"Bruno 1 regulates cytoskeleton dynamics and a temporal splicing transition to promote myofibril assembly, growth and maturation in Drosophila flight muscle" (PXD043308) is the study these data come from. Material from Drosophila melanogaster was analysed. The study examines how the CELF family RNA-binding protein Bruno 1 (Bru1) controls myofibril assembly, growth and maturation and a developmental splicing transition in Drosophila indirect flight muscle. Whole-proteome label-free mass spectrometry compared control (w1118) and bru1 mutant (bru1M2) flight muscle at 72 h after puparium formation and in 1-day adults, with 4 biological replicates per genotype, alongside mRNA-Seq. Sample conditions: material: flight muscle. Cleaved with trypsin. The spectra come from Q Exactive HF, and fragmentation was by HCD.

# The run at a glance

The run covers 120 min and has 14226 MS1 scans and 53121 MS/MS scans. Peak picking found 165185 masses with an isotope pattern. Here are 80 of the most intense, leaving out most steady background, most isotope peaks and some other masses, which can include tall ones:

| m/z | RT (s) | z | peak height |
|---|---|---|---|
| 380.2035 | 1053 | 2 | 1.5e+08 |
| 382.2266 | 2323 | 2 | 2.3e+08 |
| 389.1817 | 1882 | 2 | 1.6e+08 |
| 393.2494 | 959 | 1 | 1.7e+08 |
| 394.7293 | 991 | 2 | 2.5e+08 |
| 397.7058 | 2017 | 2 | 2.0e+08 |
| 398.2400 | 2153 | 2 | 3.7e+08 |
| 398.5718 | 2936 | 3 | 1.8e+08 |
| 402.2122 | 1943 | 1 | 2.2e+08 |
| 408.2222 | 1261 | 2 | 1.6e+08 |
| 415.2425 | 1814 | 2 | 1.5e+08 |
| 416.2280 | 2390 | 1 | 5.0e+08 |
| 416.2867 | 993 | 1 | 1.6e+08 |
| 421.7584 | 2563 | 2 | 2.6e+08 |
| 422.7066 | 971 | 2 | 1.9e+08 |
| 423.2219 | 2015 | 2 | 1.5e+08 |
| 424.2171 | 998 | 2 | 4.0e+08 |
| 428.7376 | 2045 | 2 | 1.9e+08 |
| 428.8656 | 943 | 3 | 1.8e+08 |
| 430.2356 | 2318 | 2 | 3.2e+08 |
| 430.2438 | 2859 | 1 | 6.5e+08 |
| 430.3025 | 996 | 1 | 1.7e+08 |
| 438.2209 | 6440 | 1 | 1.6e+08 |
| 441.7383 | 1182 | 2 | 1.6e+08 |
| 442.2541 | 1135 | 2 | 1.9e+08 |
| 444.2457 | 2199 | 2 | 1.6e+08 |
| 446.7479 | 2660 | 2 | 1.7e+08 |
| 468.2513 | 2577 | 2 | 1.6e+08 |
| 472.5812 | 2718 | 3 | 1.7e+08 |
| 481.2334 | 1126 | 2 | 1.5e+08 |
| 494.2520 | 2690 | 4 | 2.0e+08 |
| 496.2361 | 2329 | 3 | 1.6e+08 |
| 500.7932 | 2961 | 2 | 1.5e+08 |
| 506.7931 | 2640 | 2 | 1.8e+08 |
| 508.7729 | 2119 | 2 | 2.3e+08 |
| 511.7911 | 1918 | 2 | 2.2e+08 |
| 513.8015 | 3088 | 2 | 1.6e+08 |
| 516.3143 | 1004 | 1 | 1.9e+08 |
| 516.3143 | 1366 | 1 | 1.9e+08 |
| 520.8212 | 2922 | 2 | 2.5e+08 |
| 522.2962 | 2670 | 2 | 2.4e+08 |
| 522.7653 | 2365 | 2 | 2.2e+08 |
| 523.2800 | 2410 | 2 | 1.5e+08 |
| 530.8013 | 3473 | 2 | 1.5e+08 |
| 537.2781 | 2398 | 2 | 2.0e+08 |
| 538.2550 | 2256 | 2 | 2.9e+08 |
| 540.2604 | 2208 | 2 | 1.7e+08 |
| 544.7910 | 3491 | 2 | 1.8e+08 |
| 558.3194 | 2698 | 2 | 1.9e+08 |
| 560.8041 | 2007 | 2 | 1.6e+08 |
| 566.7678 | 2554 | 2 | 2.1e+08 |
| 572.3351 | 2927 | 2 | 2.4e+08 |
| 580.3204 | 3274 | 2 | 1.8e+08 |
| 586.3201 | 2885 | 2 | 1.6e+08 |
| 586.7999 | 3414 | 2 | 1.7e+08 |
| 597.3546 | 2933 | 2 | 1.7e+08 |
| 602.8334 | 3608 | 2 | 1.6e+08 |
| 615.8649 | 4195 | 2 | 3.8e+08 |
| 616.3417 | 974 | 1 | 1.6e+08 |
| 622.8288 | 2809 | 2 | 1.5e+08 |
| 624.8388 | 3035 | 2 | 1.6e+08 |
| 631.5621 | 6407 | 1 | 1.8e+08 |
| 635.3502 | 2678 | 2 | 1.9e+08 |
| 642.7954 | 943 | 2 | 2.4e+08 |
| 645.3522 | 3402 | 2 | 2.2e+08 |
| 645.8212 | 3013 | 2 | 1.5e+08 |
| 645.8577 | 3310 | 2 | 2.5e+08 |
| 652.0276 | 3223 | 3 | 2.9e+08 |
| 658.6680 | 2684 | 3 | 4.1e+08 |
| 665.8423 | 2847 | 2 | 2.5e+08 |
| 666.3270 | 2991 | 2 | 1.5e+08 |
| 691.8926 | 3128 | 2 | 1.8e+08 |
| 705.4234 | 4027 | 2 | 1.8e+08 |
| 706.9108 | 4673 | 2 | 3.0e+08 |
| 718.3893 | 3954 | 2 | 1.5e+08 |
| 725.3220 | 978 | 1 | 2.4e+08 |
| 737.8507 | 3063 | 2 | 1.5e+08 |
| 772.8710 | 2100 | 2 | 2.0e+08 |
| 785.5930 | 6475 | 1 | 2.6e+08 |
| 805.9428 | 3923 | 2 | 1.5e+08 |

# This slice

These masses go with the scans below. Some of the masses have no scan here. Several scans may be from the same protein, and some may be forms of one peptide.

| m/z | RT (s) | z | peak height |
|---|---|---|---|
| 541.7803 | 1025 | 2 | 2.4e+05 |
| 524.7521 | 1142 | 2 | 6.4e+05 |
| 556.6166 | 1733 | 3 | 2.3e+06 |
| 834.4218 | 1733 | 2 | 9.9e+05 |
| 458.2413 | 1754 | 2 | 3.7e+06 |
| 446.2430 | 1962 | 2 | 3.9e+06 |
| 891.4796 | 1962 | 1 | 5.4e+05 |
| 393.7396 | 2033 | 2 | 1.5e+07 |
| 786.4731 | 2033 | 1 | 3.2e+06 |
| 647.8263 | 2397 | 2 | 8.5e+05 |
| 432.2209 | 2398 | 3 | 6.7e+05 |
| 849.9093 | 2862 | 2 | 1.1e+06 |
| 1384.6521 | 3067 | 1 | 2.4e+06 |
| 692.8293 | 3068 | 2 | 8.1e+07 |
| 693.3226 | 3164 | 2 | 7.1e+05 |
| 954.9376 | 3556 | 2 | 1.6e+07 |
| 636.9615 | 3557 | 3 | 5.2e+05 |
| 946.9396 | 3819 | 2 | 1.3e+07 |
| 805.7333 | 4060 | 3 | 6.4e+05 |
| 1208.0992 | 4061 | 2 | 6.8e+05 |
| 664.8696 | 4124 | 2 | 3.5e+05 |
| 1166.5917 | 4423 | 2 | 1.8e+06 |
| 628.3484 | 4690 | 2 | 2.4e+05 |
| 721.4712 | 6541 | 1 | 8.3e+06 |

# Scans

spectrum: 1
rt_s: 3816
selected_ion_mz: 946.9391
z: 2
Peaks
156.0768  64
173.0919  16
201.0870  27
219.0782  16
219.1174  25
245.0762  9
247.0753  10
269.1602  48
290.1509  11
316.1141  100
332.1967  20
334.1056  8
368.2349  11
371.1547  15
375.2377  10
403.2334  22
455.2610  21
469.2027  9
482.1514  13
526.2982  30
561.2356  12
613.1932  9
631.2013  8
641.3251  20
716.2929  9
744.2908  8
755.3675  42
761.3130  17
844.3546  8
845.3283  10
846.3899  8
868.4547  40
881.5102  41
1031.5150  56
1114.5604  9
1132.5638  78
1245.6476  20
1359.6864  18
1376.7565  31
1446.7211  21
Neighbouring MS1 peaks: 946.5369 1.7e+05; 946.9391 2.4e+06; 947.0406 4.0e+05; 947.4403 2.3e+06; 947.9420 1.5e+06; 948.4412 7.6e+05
Matched peaks: 156.0768 = y1 +H, 269.1602 = y2 +L, 455.2610 = y4 +SV, 526.2982 = y5 +A, 641.3251 = y6 +D, 755.3675 = y7 +N, 868.4547 = y8 +L, 1031.5150 = y9 +Y, 1132.5638 = y10 +T, 1245.6476 = y11 +L, 1359.6864 = y12 +N, 1446.7211 = y13 +S, 201.0870 = b2 +AE, 316.1141 = b3 +D, 761.3130 = b7, 1114.5604 = y10-H2O, 631.2013 = b6-NH3, 744.2908 = b7-NH3, 844.3546 = b8-H2O, 845.3283 = b8-NH3, 173.0919 = a2, 219.0782 = MS internal, 245.0762 = ED internal, 247.0753 = DM internal, 334.1056 = DMS internal
Match: AEDMSNLTYLNDASVLH 99%

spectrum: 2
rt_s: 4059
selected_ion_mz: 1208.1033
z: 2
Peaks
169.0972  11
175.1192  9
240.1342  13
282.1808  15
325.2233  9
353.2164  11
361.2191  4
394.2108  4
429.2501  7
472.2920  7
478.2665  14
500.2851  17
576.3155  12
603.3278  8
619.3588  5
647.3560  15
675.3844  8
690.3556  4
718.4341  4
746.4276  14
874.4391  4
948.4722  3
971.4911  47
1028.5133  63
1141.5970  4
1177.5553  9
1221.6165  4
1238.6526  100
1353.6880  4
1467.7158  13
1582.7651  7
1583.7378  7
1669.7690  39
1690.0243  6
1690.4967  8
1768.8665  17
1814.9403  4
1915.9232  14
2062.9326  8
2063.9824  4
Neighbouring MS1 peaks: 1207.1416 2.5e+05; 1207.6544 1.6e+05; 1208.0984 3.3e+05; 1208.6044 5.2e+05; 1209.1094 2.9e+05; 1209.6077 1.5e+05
Matched peaks: 175.1192 = y1 +R, 361.2191 = y3 +SV, 603.3278 = y5 +NQ, 690.3556 = y6 +S, 874.4391 = y8 +PS, 971.4911 = y9 +P, 1028.5133 = y10 +G, 1141.5970 = y11 +I, 1238.6526 = y12 +P, 1353.6880 = y13 +D, 1467.7158 = y14 +N, 1582.7651 = y15 +D, 1669.7690 = y16 +S, 1768.8665 = y17 +V, 1915.9232 = y18 +F, 169.0972 = b2 +AP, 240.1342 = b3 +A, 353.2164 = b4 +L, 500.2851 = b5 +F, 647.3560 = b6 +F, 746.4276 = b7 +V, 948.4722 = b9 +SD, 1177.5553 = b11 +ND, 1221.6165 = y12-NH3, 325.2233 = a4, 472.2920 = a5, 619.3588 = a6, 718.4341 = a7, 282.1808 = PAL internal, 394.2108 = FFV internal, 429.2501 = PALF internal, 576.3155 = PALFF internal, 675.3844 = PALFFV internal
Match: APALFFVSDNDPIGPPSSNQSVR 99%

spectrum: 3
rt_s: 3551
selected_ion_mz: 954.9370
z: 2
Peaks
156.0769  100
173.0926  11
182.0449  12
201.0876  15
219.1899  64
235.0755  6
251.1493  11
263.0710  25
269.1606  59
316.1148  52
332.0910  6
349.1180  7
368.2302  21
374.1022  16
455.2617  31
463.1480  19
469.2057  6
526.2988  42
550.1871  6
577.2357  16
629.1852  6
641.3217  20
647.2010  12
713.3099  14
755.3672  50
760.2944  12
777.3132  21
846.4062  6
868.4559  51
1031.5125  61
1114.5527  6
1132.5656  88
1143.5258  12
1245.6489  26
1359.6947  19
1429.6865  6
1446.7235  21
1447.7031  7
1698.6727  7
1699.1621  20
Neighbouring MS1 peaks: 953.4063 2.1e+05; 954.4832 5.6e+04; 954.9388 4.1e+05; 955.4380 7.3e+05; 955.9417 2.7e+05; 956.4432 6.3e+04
Relative to scan 1, the neutral mass is about 16.00 Da heavier. Shared peaks include that scan's y6, y7, y8, y9, y10, y11, y12 and y13. Moved by the same mass: scan 1's b7 to 777.3132.
Matched peaks: 156.0769 = y1 +H, 269.1606 = y2 +L, 368.2302 = y3 +V, 455.2617 = y4 +S, 526.2988 = y5 +A, 641.3217 = y6 +D, 755.3672 = y7 +N, 868.4559 = y8 +L, 1031.5125 = y9 +Y, 1132.5656 = y10 +T, 1245.6489 = y11 +L, 1359.6947 = y12 +N, 1446.7235 = y13 +S, 201.0876 = b2 +AE, 316.1148 = b3 +D, 463.1480 = b4 +M(+15.99), 550.1871 = b5 +S, 777.3132 = b7 +NL, 251.1493 = y2-H2O, 1114.5527 = y10-H2O, 1429.6865 = y13-NH3, 647.2010 = b6-NH3, 713.3099 = b7-CH4SO, 173.0926 = a2, 235.0755 = M(+15.99)S internal, 263.0710 = DM(+15.99) internal, 349.1180 = M(+15.99)SN internal
Match: AEDM(+15.99)SNLTYLNDASVLH 99%

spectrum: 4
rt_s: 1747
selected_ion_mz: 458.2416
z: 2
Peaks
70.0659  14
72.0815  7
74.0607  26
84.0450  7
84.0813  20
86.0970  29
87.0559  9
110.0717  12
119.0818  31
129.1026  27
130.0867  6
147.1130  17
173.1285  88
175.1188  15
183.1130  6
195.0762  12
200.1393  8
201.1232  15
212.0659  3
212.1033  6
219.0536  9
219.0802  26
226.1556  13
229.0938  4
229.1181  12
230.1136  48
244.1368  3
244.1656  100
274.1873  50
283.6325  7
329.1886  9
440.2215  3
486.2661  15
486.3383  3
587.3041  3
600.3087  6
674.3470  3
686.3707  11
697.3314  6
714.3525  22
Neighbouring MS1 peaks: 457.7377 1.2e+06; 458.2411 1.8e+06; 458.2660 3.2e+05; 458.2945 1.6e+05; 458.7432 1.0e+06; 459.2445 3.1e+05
Matched peaks: 147.1130 = y1 +K, 244.1656 = y2 +P, 587.3041 = y5 +EVD, 686.3707 = y6 +V, 230.1136 = b2 +TQ, 129.1026 = y1-H2O, 130.0867 = y1-NH3, 226.1556 = y2-H2O, 212.1033 = b2-H2O, 74.0607 = a1, 70.0659 = immonium P, 72.0815 = immonium V, 84.0450 = immonium E-H2O, 84.0813 = immonium K-NH3
Match: TQVEVDPK 98%

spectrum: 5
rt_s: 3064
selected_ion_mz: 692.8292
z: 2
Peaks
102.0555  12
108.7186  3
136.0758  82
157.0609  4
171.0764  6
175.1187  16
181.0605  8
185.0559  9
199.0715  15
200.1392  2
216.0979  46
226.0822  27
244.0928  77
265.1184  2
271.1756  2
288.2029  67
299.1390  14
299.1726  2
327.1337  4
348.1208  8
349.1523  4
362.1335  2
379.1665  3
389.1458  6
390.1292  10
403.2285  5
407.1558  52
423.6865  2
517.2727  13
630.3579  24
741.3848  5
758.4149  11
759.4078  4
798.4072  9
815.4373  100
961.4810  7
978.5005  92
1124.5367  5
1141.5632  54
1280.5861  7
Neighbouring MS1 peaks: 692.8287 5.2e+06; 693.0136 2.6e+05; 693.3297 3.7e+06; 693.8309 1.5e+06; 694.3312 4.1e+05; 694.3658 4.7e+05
Matched peaks: 175.1187 = y1 +R, 288.2029 = y2 +L, 403.2285 = y3 +D, 517.2727 = y4 +N, 630.3579 = y5 +L, 758.4149 = y6 +Q, 815.4373 = y7 +G, 978.5005 = y8 +Y, 1141.5632 = y9 +Y, 244.0928 = b2 +NE, 407.1558 = b3 +Y, 271.1756 = y2-NH3, 741.3848 = y6-NH3, 798.4072 = y7-NH3, 961.4810 = y8-NH3, 1124.5367 = y9-NH3, 226.0822 = b2-H2O, 389.1458 = b3-H2O, 390.1292 = b3-NH3, 216.0979 = a2, 299.1390 = YY-CO internal, 299.1726 = GQL internal, 327.1337 = YY internal, 349.1523 = YGQ internal, 102.0555 = immonium E, 136.0758 = immonium Y
Match: NEYYGQLNDLR 99%

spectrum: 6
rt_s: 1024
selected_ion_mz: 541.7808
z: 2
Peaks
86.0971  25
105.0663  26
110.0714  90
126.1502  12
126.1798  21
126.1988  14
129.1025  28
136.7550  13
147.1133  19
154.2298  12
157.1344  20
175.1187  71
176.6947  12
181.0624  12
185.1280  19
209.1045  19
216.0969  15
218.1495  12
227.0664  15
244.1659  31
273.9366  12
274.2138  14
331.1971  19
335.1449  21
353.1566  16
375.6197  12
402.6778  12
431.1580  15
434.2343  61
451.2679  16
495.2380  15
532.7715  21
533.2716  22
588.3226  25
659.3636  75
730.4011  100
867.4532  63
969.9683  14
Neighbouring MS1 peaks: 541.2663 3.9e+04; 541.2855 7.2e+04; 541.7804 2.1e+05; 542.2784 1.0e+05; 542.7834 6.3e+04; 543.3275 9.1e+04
Matched peaks: 175.1187 = y1 +R, 451.2679 = y3 +YI, 588.3226 = y4 +H, 659.3636 = y5 +A, 730.4011 = y6 +A, 867.4532 = y7 +H, 434.2343 = y7^2, 216.0969 = b2 +SQ, 353.1566 = b3 +H, 495.2380 = b5 +AA, 335.1449 = b3-H2O, 532.7715 = precursor-H2O^2, 533.2716 = precursor-NH3^2, 209.1045 = HA internal, 86.0971 = immonium L/I, 110.0714 = immonium H
Match: SQHAAHYIR 99%

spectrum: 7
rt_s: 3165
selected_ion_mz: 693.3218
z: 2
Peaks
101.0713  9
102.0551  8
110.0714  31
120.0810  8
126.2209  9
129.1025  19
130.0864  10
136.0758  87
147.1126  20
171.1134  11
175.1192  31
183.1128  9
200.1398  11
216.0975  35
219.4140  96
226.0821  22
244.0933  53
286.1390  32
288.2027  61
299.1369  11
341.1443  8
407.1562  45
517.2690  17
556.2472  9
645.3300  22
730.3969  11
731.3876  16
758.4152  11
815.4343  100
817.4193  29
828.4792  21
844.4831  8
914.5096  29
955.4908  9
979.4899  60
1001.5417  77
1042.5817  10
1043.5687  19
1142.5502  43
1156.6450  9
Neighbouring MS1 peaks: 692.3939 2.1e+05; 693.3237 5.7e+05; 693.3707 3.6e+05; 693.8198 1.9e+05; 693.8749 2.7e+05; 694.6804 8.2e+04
Matched peaks: no ion series assigned
Match: unknown

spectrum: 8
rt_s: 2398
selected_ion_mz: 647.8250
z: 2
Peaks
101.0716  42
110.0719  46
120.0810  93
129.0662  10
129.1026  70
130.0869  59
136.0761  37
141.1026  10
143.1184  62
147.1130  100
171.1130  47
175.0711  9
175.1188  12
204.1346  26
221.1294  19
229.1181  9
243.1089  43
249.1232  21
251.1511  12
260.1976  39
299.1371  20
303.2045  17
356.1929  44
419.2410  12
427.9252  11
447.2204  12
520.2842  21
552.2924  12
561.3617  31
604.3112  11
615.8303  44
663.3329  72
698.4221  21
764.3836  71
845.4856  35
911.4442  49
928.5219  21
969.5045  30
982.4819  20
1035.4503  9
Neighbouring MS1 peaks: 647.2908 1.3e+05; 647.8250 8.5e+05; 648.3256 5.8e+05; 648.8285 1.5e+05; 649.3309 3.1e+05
Matched peaks: 147.1130 = y1 +K, 260.1976 = y2 +L, 561.3617 = y5 +STL, 698.4221 = y6 +H, 845.4856 = y7 +F, 604.3112 = y10^2 +SQM(+15.99), 175.0711 = b2 +SS, 1035.4503 = b9, 129.1026 = y1-H2O, 130.0869 = y1-NH3, 928.5219 = y8-CH4SO, 615.8303 = precursor-CH4SO^2, 101.0716 = immonium Q, 110.0719 = immonium H, 120.0810 = immonium F
Match: SSQM(+15.99)FHSTLLK 99%

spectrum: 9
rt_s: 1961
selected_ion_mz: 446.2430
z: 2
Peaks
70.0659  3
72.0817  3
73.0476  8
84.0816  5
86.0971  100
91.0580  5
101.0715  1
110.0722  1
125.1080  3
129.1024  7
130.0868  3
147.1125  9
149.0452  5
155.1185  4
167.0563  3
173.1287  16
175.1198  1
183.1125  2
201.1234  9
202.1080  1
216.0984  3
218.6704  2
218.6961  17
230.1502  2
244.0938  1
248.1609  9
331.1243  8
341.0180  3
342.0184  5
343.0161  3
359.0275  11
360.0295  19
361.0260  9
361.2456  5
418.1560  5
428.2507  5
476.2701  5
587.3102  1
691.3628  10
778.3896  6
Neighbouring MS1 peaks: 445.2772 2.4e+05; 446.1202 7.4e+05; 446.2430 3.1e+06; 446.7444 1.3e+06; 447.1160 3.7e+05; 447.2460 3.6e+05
Matched peaks: 147.1125 = y1 +K, 248.1609 = y2 +T, 361.2456 = y3 +I, 476.2701 = y4 +D, 691.3628 = y6 +SQ, 778.3896 = y7 +S, 201.1234 = b2 +LS, 129.1024 = y1-H2O, 130.0868 = y1-NH3, 230.1502 = y2-H2O, 587.3102 = y5-NH3, 183.1125 = b2-H2O, 173.1287 = a2, 216.0984 = SQ internal, 244.0938 = QD internal, 331.1243 = SQD internal, 418.1560 = SSQD internal, 84.0816 = immonium K-NH3, 86.0971 = immonium L/I, 101.0715 = immonium Q
Match: LSSQDITK 99%

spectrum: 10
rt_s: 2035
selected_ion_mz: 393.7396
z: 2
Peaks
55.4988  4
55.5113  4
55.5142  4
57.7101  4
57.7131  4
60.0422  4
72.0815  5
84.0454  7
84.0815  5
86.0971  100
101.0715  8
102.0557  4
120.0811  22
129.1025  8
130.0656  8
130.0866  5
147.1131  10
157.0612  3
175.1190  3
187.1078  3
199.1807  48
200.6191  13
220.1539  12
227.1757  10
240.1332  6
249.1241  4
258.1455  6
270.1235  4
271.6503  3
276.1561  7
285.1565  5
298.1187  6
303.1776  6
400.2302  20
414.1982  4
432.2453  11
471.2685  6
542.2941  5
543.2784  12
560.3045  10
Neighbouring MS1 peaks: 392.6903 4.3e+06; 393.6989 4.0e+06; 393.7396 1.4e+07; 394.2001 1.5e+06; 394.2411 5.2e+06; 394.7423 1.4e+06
Matched peaks: 147.1131 = y1 +K, 276.1561 = y2 +E, 432.2453 = y4 +GV, 560.3045 = y5 +Q, 227.1757 = b2 +LL, 129.1025 = y1-H2O, 130.0866 = y1-NH3, 258.1455 = y2-H2O, 542.2941 = y5-H2O, 543.2784 = y5-NH3, 271.6503 = y5-H2O^2, 199.1807 = a2, 285.1565 = QGV internal, 414.1982 = QGVE internal, 72.0815 = immonium V, 84.0454 = immonium E-H2O, 84.0815 = immonium K-NH3, 86.0971 = immonium L/I, 101.0715 = immonium Q, 102.0557 = immonium E
Match: LLQGVEK 98%

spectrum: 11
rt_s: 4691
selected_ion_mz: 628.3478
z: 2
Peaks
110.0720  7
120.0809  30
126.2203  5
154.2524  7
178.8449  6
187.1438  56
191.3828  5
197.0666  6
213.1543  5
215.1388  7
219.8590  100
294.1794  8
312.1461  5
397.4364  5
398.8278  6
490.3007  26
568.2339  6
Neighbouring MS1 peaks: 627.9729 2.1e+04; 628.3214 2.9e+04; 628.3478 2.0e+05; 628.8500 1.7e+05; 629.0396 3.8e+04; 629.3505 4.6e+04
Matched peaks: 294.1794 = y2 +FK, 490.3007 = y4 +PV, 215.1388 = b2 +TI, 187.1438 = a2, 120.0809 = immonium F
Match: TIFFWAPVFK 90%

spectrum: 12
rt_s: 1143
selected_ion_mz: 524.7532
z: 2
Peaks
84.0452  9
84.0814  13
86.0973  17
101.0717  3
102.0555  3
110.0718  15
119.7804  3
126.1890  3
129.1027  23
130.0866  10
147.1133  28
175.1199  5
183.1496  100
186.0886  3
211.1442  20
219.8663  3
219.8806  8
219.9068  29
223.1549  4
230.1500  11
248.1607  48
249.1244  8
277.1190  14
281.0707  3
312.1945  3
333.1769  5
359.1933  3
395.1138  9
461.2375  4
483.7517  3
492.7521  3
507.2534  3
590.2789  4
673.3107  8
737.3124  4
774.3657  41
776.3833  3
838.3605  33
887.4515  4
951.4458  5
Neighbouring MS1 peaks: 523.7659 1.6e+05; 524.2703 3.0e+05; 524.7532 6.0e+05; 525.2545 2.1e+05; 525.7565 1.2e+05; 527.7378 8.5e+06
Matched peaks: 147.1133 = y1 +K, 333.1769 = y3 +GE, 461.2375 = y4 +Q, 590.2789 = y5 +E, 737.3124 = y6 +M(+15.99), 838.3605 = y7 +T, 951.4458 = y8 +I, 211.1442 = b2 +PI, 312.1945 = b3 +T, 129.1027 = y1-H2O, 130.0866 = y1-NH3, 673.3107 = y6-CH4SO, 774.3657 = y7-CH4SO, 887.4515 = y8-CH4SO, 183.1496 = a2, 492.7521 = precursor-CH4SO^2, 186.0886 = QG internal, 84.0452 = immonium E-H2O, 84.0814 = immonium K-NH3, 86.0973 = immonium L/I, 101.0717 = immonium Q, 102.0555 = immonium E
Match: PITM(+15.99)EQGEK 99%

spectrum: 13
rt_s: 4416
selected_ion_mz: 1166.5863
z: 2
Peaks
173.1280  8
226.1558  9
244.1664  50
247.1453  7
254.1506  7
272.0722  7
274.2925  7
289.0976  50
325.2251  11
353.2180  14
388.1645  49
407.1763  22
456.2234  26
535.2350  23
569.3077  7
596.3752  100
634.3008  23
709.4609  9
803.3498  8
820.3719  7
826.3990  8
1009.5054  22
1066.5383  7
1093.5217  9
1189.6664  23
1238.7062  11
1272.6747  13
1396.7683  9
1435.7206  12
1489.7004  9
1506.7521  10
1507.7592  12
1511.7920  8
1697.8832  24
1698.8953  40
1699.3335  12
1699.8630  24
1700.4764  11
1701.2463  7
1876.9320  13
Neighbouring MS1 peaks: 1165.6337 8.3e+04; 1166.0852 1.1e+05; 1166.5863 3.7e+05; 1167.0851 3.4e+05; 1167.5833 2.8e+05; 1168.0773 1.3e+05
Matched peaks: 244.1664 = y2 +PK, 596.3752 = y6, 709.4609 = y7 +I, 1238.7062 = y12, 1396.7683 = y14 +SA, 1511.7920 = y15 +D, 1697.8832 = y16 +W, 247.1453 = b2 +FV, 407.1763 = b3 +C(+57.02), 535.2350 = b4 +Q, 634.3008 = b5 +V, 820.3719 = b6 +W, 226.1558 = y2-H2O, 325.2251 = y3-H2O, 803.3498 = b6-NH3, 254.1506 = PVG internal, 289.0976 = C(+57.02)Q internal, 353.2180 = PVGV internal, 388.1645 = VC(+57.02)Q internal, 1698.8953 = y16+i
Match: FVC(+57.02)QVWDSAADITEIPVGVPK as its M+1 isotope 99%

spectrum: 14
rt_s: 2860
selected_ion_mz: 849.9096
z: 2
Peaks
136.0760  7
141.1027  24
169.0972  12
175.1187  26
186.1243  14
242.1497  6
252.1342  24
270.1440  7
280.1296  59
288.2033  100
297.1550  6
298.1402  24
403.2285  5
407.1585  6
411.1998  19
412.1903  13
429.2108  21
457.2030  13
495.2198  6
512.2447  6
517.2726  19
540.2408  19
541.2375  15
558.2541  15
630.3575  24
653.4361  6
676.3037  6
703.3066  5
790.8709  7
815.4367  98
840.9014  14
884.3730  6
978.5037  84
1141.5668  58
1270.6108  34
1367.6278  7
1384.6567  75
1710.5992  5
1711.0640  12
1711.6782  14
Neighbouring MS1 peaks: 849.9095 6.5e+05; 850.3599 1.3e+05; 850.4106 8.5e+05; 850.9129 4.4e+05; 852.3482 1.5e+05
Matched peaks: 175.1187 = y1 +R, 288.2033 = y2 +L, 403.2285 = y3 +D, 517.2726 = y4 +N, 630.3575 = y5 +L, 815.4367 = y7 +GQ, 978.5037 = y8 +Y, 1141.5668 = y9 +Y, 1270.6108 = y10 +E, 1384.6567 = y11 +N, 429.2108 = b3 +EK(+57.02)N, 558.2541 = b4 +E, 884.3730 = b6 +YY, 1367.6278 = y11-NH3, 297.1550 = b2-H2O, 298.1402 = b2-NH3, 411.1998 = b3-H2O, 412.1903 = b3-NH3, 540.2408 = b4-H2O, 703.3066 = b5-H2O, 840.9014 = precursor-H2O^2, 242.1497 = QL internal, 407.1585 = NEY internal, 136.0760 = immonium Y
Match: EK(+57.02)NEYYGQLNDLR 50%; alternatively (+57.02)-EKNEYYGQLNDLR 20%; alternatively none of these 30%
Same sequence; the site is what is uncertain.

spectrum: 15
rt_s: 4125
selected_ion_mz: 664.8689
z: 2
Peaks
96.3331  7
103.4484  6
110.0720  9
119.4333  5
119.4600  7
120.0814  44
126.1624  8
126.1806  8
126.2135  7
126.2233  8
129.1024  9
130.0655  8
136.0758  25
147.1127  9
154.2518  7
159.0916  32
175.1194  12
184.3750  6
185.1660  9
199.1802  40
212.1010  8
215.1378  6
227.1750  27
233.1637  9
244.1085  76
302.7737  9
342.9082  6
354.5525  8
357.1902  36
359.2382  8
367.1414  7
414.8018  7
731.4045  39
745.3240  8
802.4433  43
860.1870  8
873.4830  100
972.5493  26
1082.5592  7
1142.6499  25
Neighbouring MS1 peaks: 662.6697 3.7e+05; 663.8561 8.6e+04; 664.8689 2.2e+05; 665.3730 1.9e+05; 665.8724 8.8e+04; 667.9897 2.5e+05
Matched peaks: 175.1194 = y1 +R, 359.2382 = y3 +LA, 731.4045 = y7, 802.4433 = y8 +A, 873.4830 = y9 +A, 972.5493 = y10 +V, 1142.6499 = y12 +GL, 244.1085 = b2 +WG, 357.1902 = b3 +L, 159.0916 = immonium W
Match: WGLVAAGLSDLAR 99%

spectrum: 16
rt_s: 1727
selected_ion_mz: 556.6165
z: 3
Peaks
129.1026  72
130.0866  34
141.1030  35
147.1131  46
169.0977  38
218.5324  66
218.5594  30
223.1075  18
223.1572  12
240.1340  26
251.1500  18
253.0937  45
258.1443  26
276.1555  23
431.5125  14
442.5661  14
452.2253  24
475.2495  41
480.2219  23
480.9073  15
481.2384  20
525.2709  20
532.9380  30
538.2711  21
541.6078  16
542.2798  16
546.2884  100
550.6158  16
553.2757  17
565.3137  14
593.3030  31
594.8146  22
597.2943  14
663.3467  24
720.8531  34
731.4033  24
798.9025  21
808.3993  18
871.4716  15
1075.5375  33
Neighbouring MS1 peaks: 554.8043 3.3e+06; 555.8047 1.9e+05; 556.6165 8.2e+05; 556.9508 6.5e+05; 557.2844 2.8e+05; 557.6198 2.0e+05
Matched peaks: 147.1131 = y1 +K, 276.1555 = y2 +E, 475.2495 = y4 +AQ, 546.2884 = y5 +A, 731.4033 = y6 +K(+57.02), 1075.5375 = y9 +TNE, 538.2711 = y9^2, 594.8146 = y10^2 +I, 663.3467 = y11^2 +H, 720.8531 = y12^2 +D, 480.9073 = y12^3, 798.9025 = y14^2 +GV, 532.9380 = y14^3, 480.2219 = b5, 593.3030 = b6 +I, 808.3993 = b8 +TN, 597.2943 = b11^2 +EK(+57.02)A, 129.1026 = y1-H2O, 130.0866 = y1-NH3, 258.1443 = y2-H2O, 452.2253 = a5, 550.6158 = precursor-H2O^3, 223.1572 = HI-CO internal, 251.1500 = HI internal, 253.0937 = DH internal, 481.2384 = y12^3+i
Match: AGVDHITNEK(+57.02)AAQEK 90%

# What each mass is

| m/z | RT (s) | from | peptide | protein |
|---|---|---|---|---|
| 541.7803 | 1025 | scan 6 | SQHAAHYIR | LD15586p (Q7K274) |
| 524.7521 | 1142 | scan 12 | PITM(+15.99)EQGEK | Cdc42 |
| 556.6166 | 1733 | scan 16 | AGVDHITNEK(+57.02)AAQEK | Mhc (or a close relative) |
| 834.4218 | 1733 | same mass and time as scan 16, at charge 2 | AGVDHITNEK(+57.02)AAQEK | Mhc (or a close relative) |
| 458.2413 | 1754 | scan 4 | TQVEVDPK | LD15586p (Q7K274) |
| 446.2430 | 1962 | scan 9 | LSSQDITK | LD15586p (Q7K274) |
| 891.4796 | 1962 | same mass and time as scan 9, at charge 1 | LSSQDITK | LD15586p (Q7K274) |
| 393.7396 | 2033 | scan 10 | LLQGVEK | Mhc (or a close relative) |
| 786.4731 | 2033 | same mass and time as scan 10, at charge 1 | LLQGVEK | Mhc (or a close relative) |
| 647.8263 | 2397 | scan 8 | SSQM(+15.99)FHSTLLK | LD15586p (Q7K274) |
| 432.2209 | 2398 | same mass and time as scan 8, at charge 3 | SSQM(+15.99)FHSTLLK | LD15586p (Q7K274) |
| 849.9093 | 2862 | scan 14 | EK(+57.02)NEYYGQLNDLR (only a guess) | Mhc (or a close relative), if the peptide is right |
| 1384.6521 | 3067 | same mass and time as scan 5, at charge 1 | NEYYGQLNDLR | Mhc (or a close relative) |
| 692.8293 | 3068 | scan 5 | NEYYGQLNDLR | Mhc (or a close relative) |
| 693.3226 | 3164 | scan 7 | unlabelled | - |
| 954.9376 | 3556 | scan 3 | AEDM(+15.99)SNLTYLNDASVLH | Mhc (or a close relative) |
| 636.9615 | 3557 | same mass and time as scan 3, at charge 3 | AEDM(+15.99)SNLTYLNDASVLH | Mhc (or a close relative) |
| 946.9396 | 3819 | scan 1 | AEDMSNLTYLNDASVLH | Mhc (or a close relative) |
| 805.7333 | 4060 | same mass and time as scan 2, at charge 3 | APALFFVSDNDPIGPPSSNQSVR | LD15586p (Q7K274) |
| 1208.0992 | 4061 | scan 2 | APALFFVSDNDPIGPPSSNQSVR | LD15586p (Q7K274) |
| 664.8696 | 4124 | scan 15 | WGLVAAGLSDLAR | Mpc2a |
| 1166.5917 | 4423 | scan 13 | FVC(+57.02)QVWDSAADITEIPVGVPK as its M+1 isotope | LD15586p (Q7K274) |
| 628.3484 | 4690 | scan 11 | TIFFWAPVFK | Mpc2a |
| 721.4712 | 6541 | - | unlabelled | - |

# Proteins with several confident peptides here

- Scans 1, 3, 5, 10 and 16: 4 peptides of Isoform BABDB of Myosin heavy chain, muscle (Mhc, P05661-3). These scans cover residues 88-104, 730-736 and 1221-1246 of its 1962 residues. Each could also come from a close relative. Scan 14 may belong here too.
- Scans 2, 4, 6, 8, 9 and 13: 6 peptides of LD15586p (l(2)k09913, Q7K274). These scans cover residues 111-118, 128-135, 245-265, 300-333 and 351-359 of its 389 residues.
- Scans 11 and 15: 2 peptides of Mitochondrial pyruvate carrier (Mpc2a, Q9VHB1). These scans cover residues 59-81 of its 154 residues.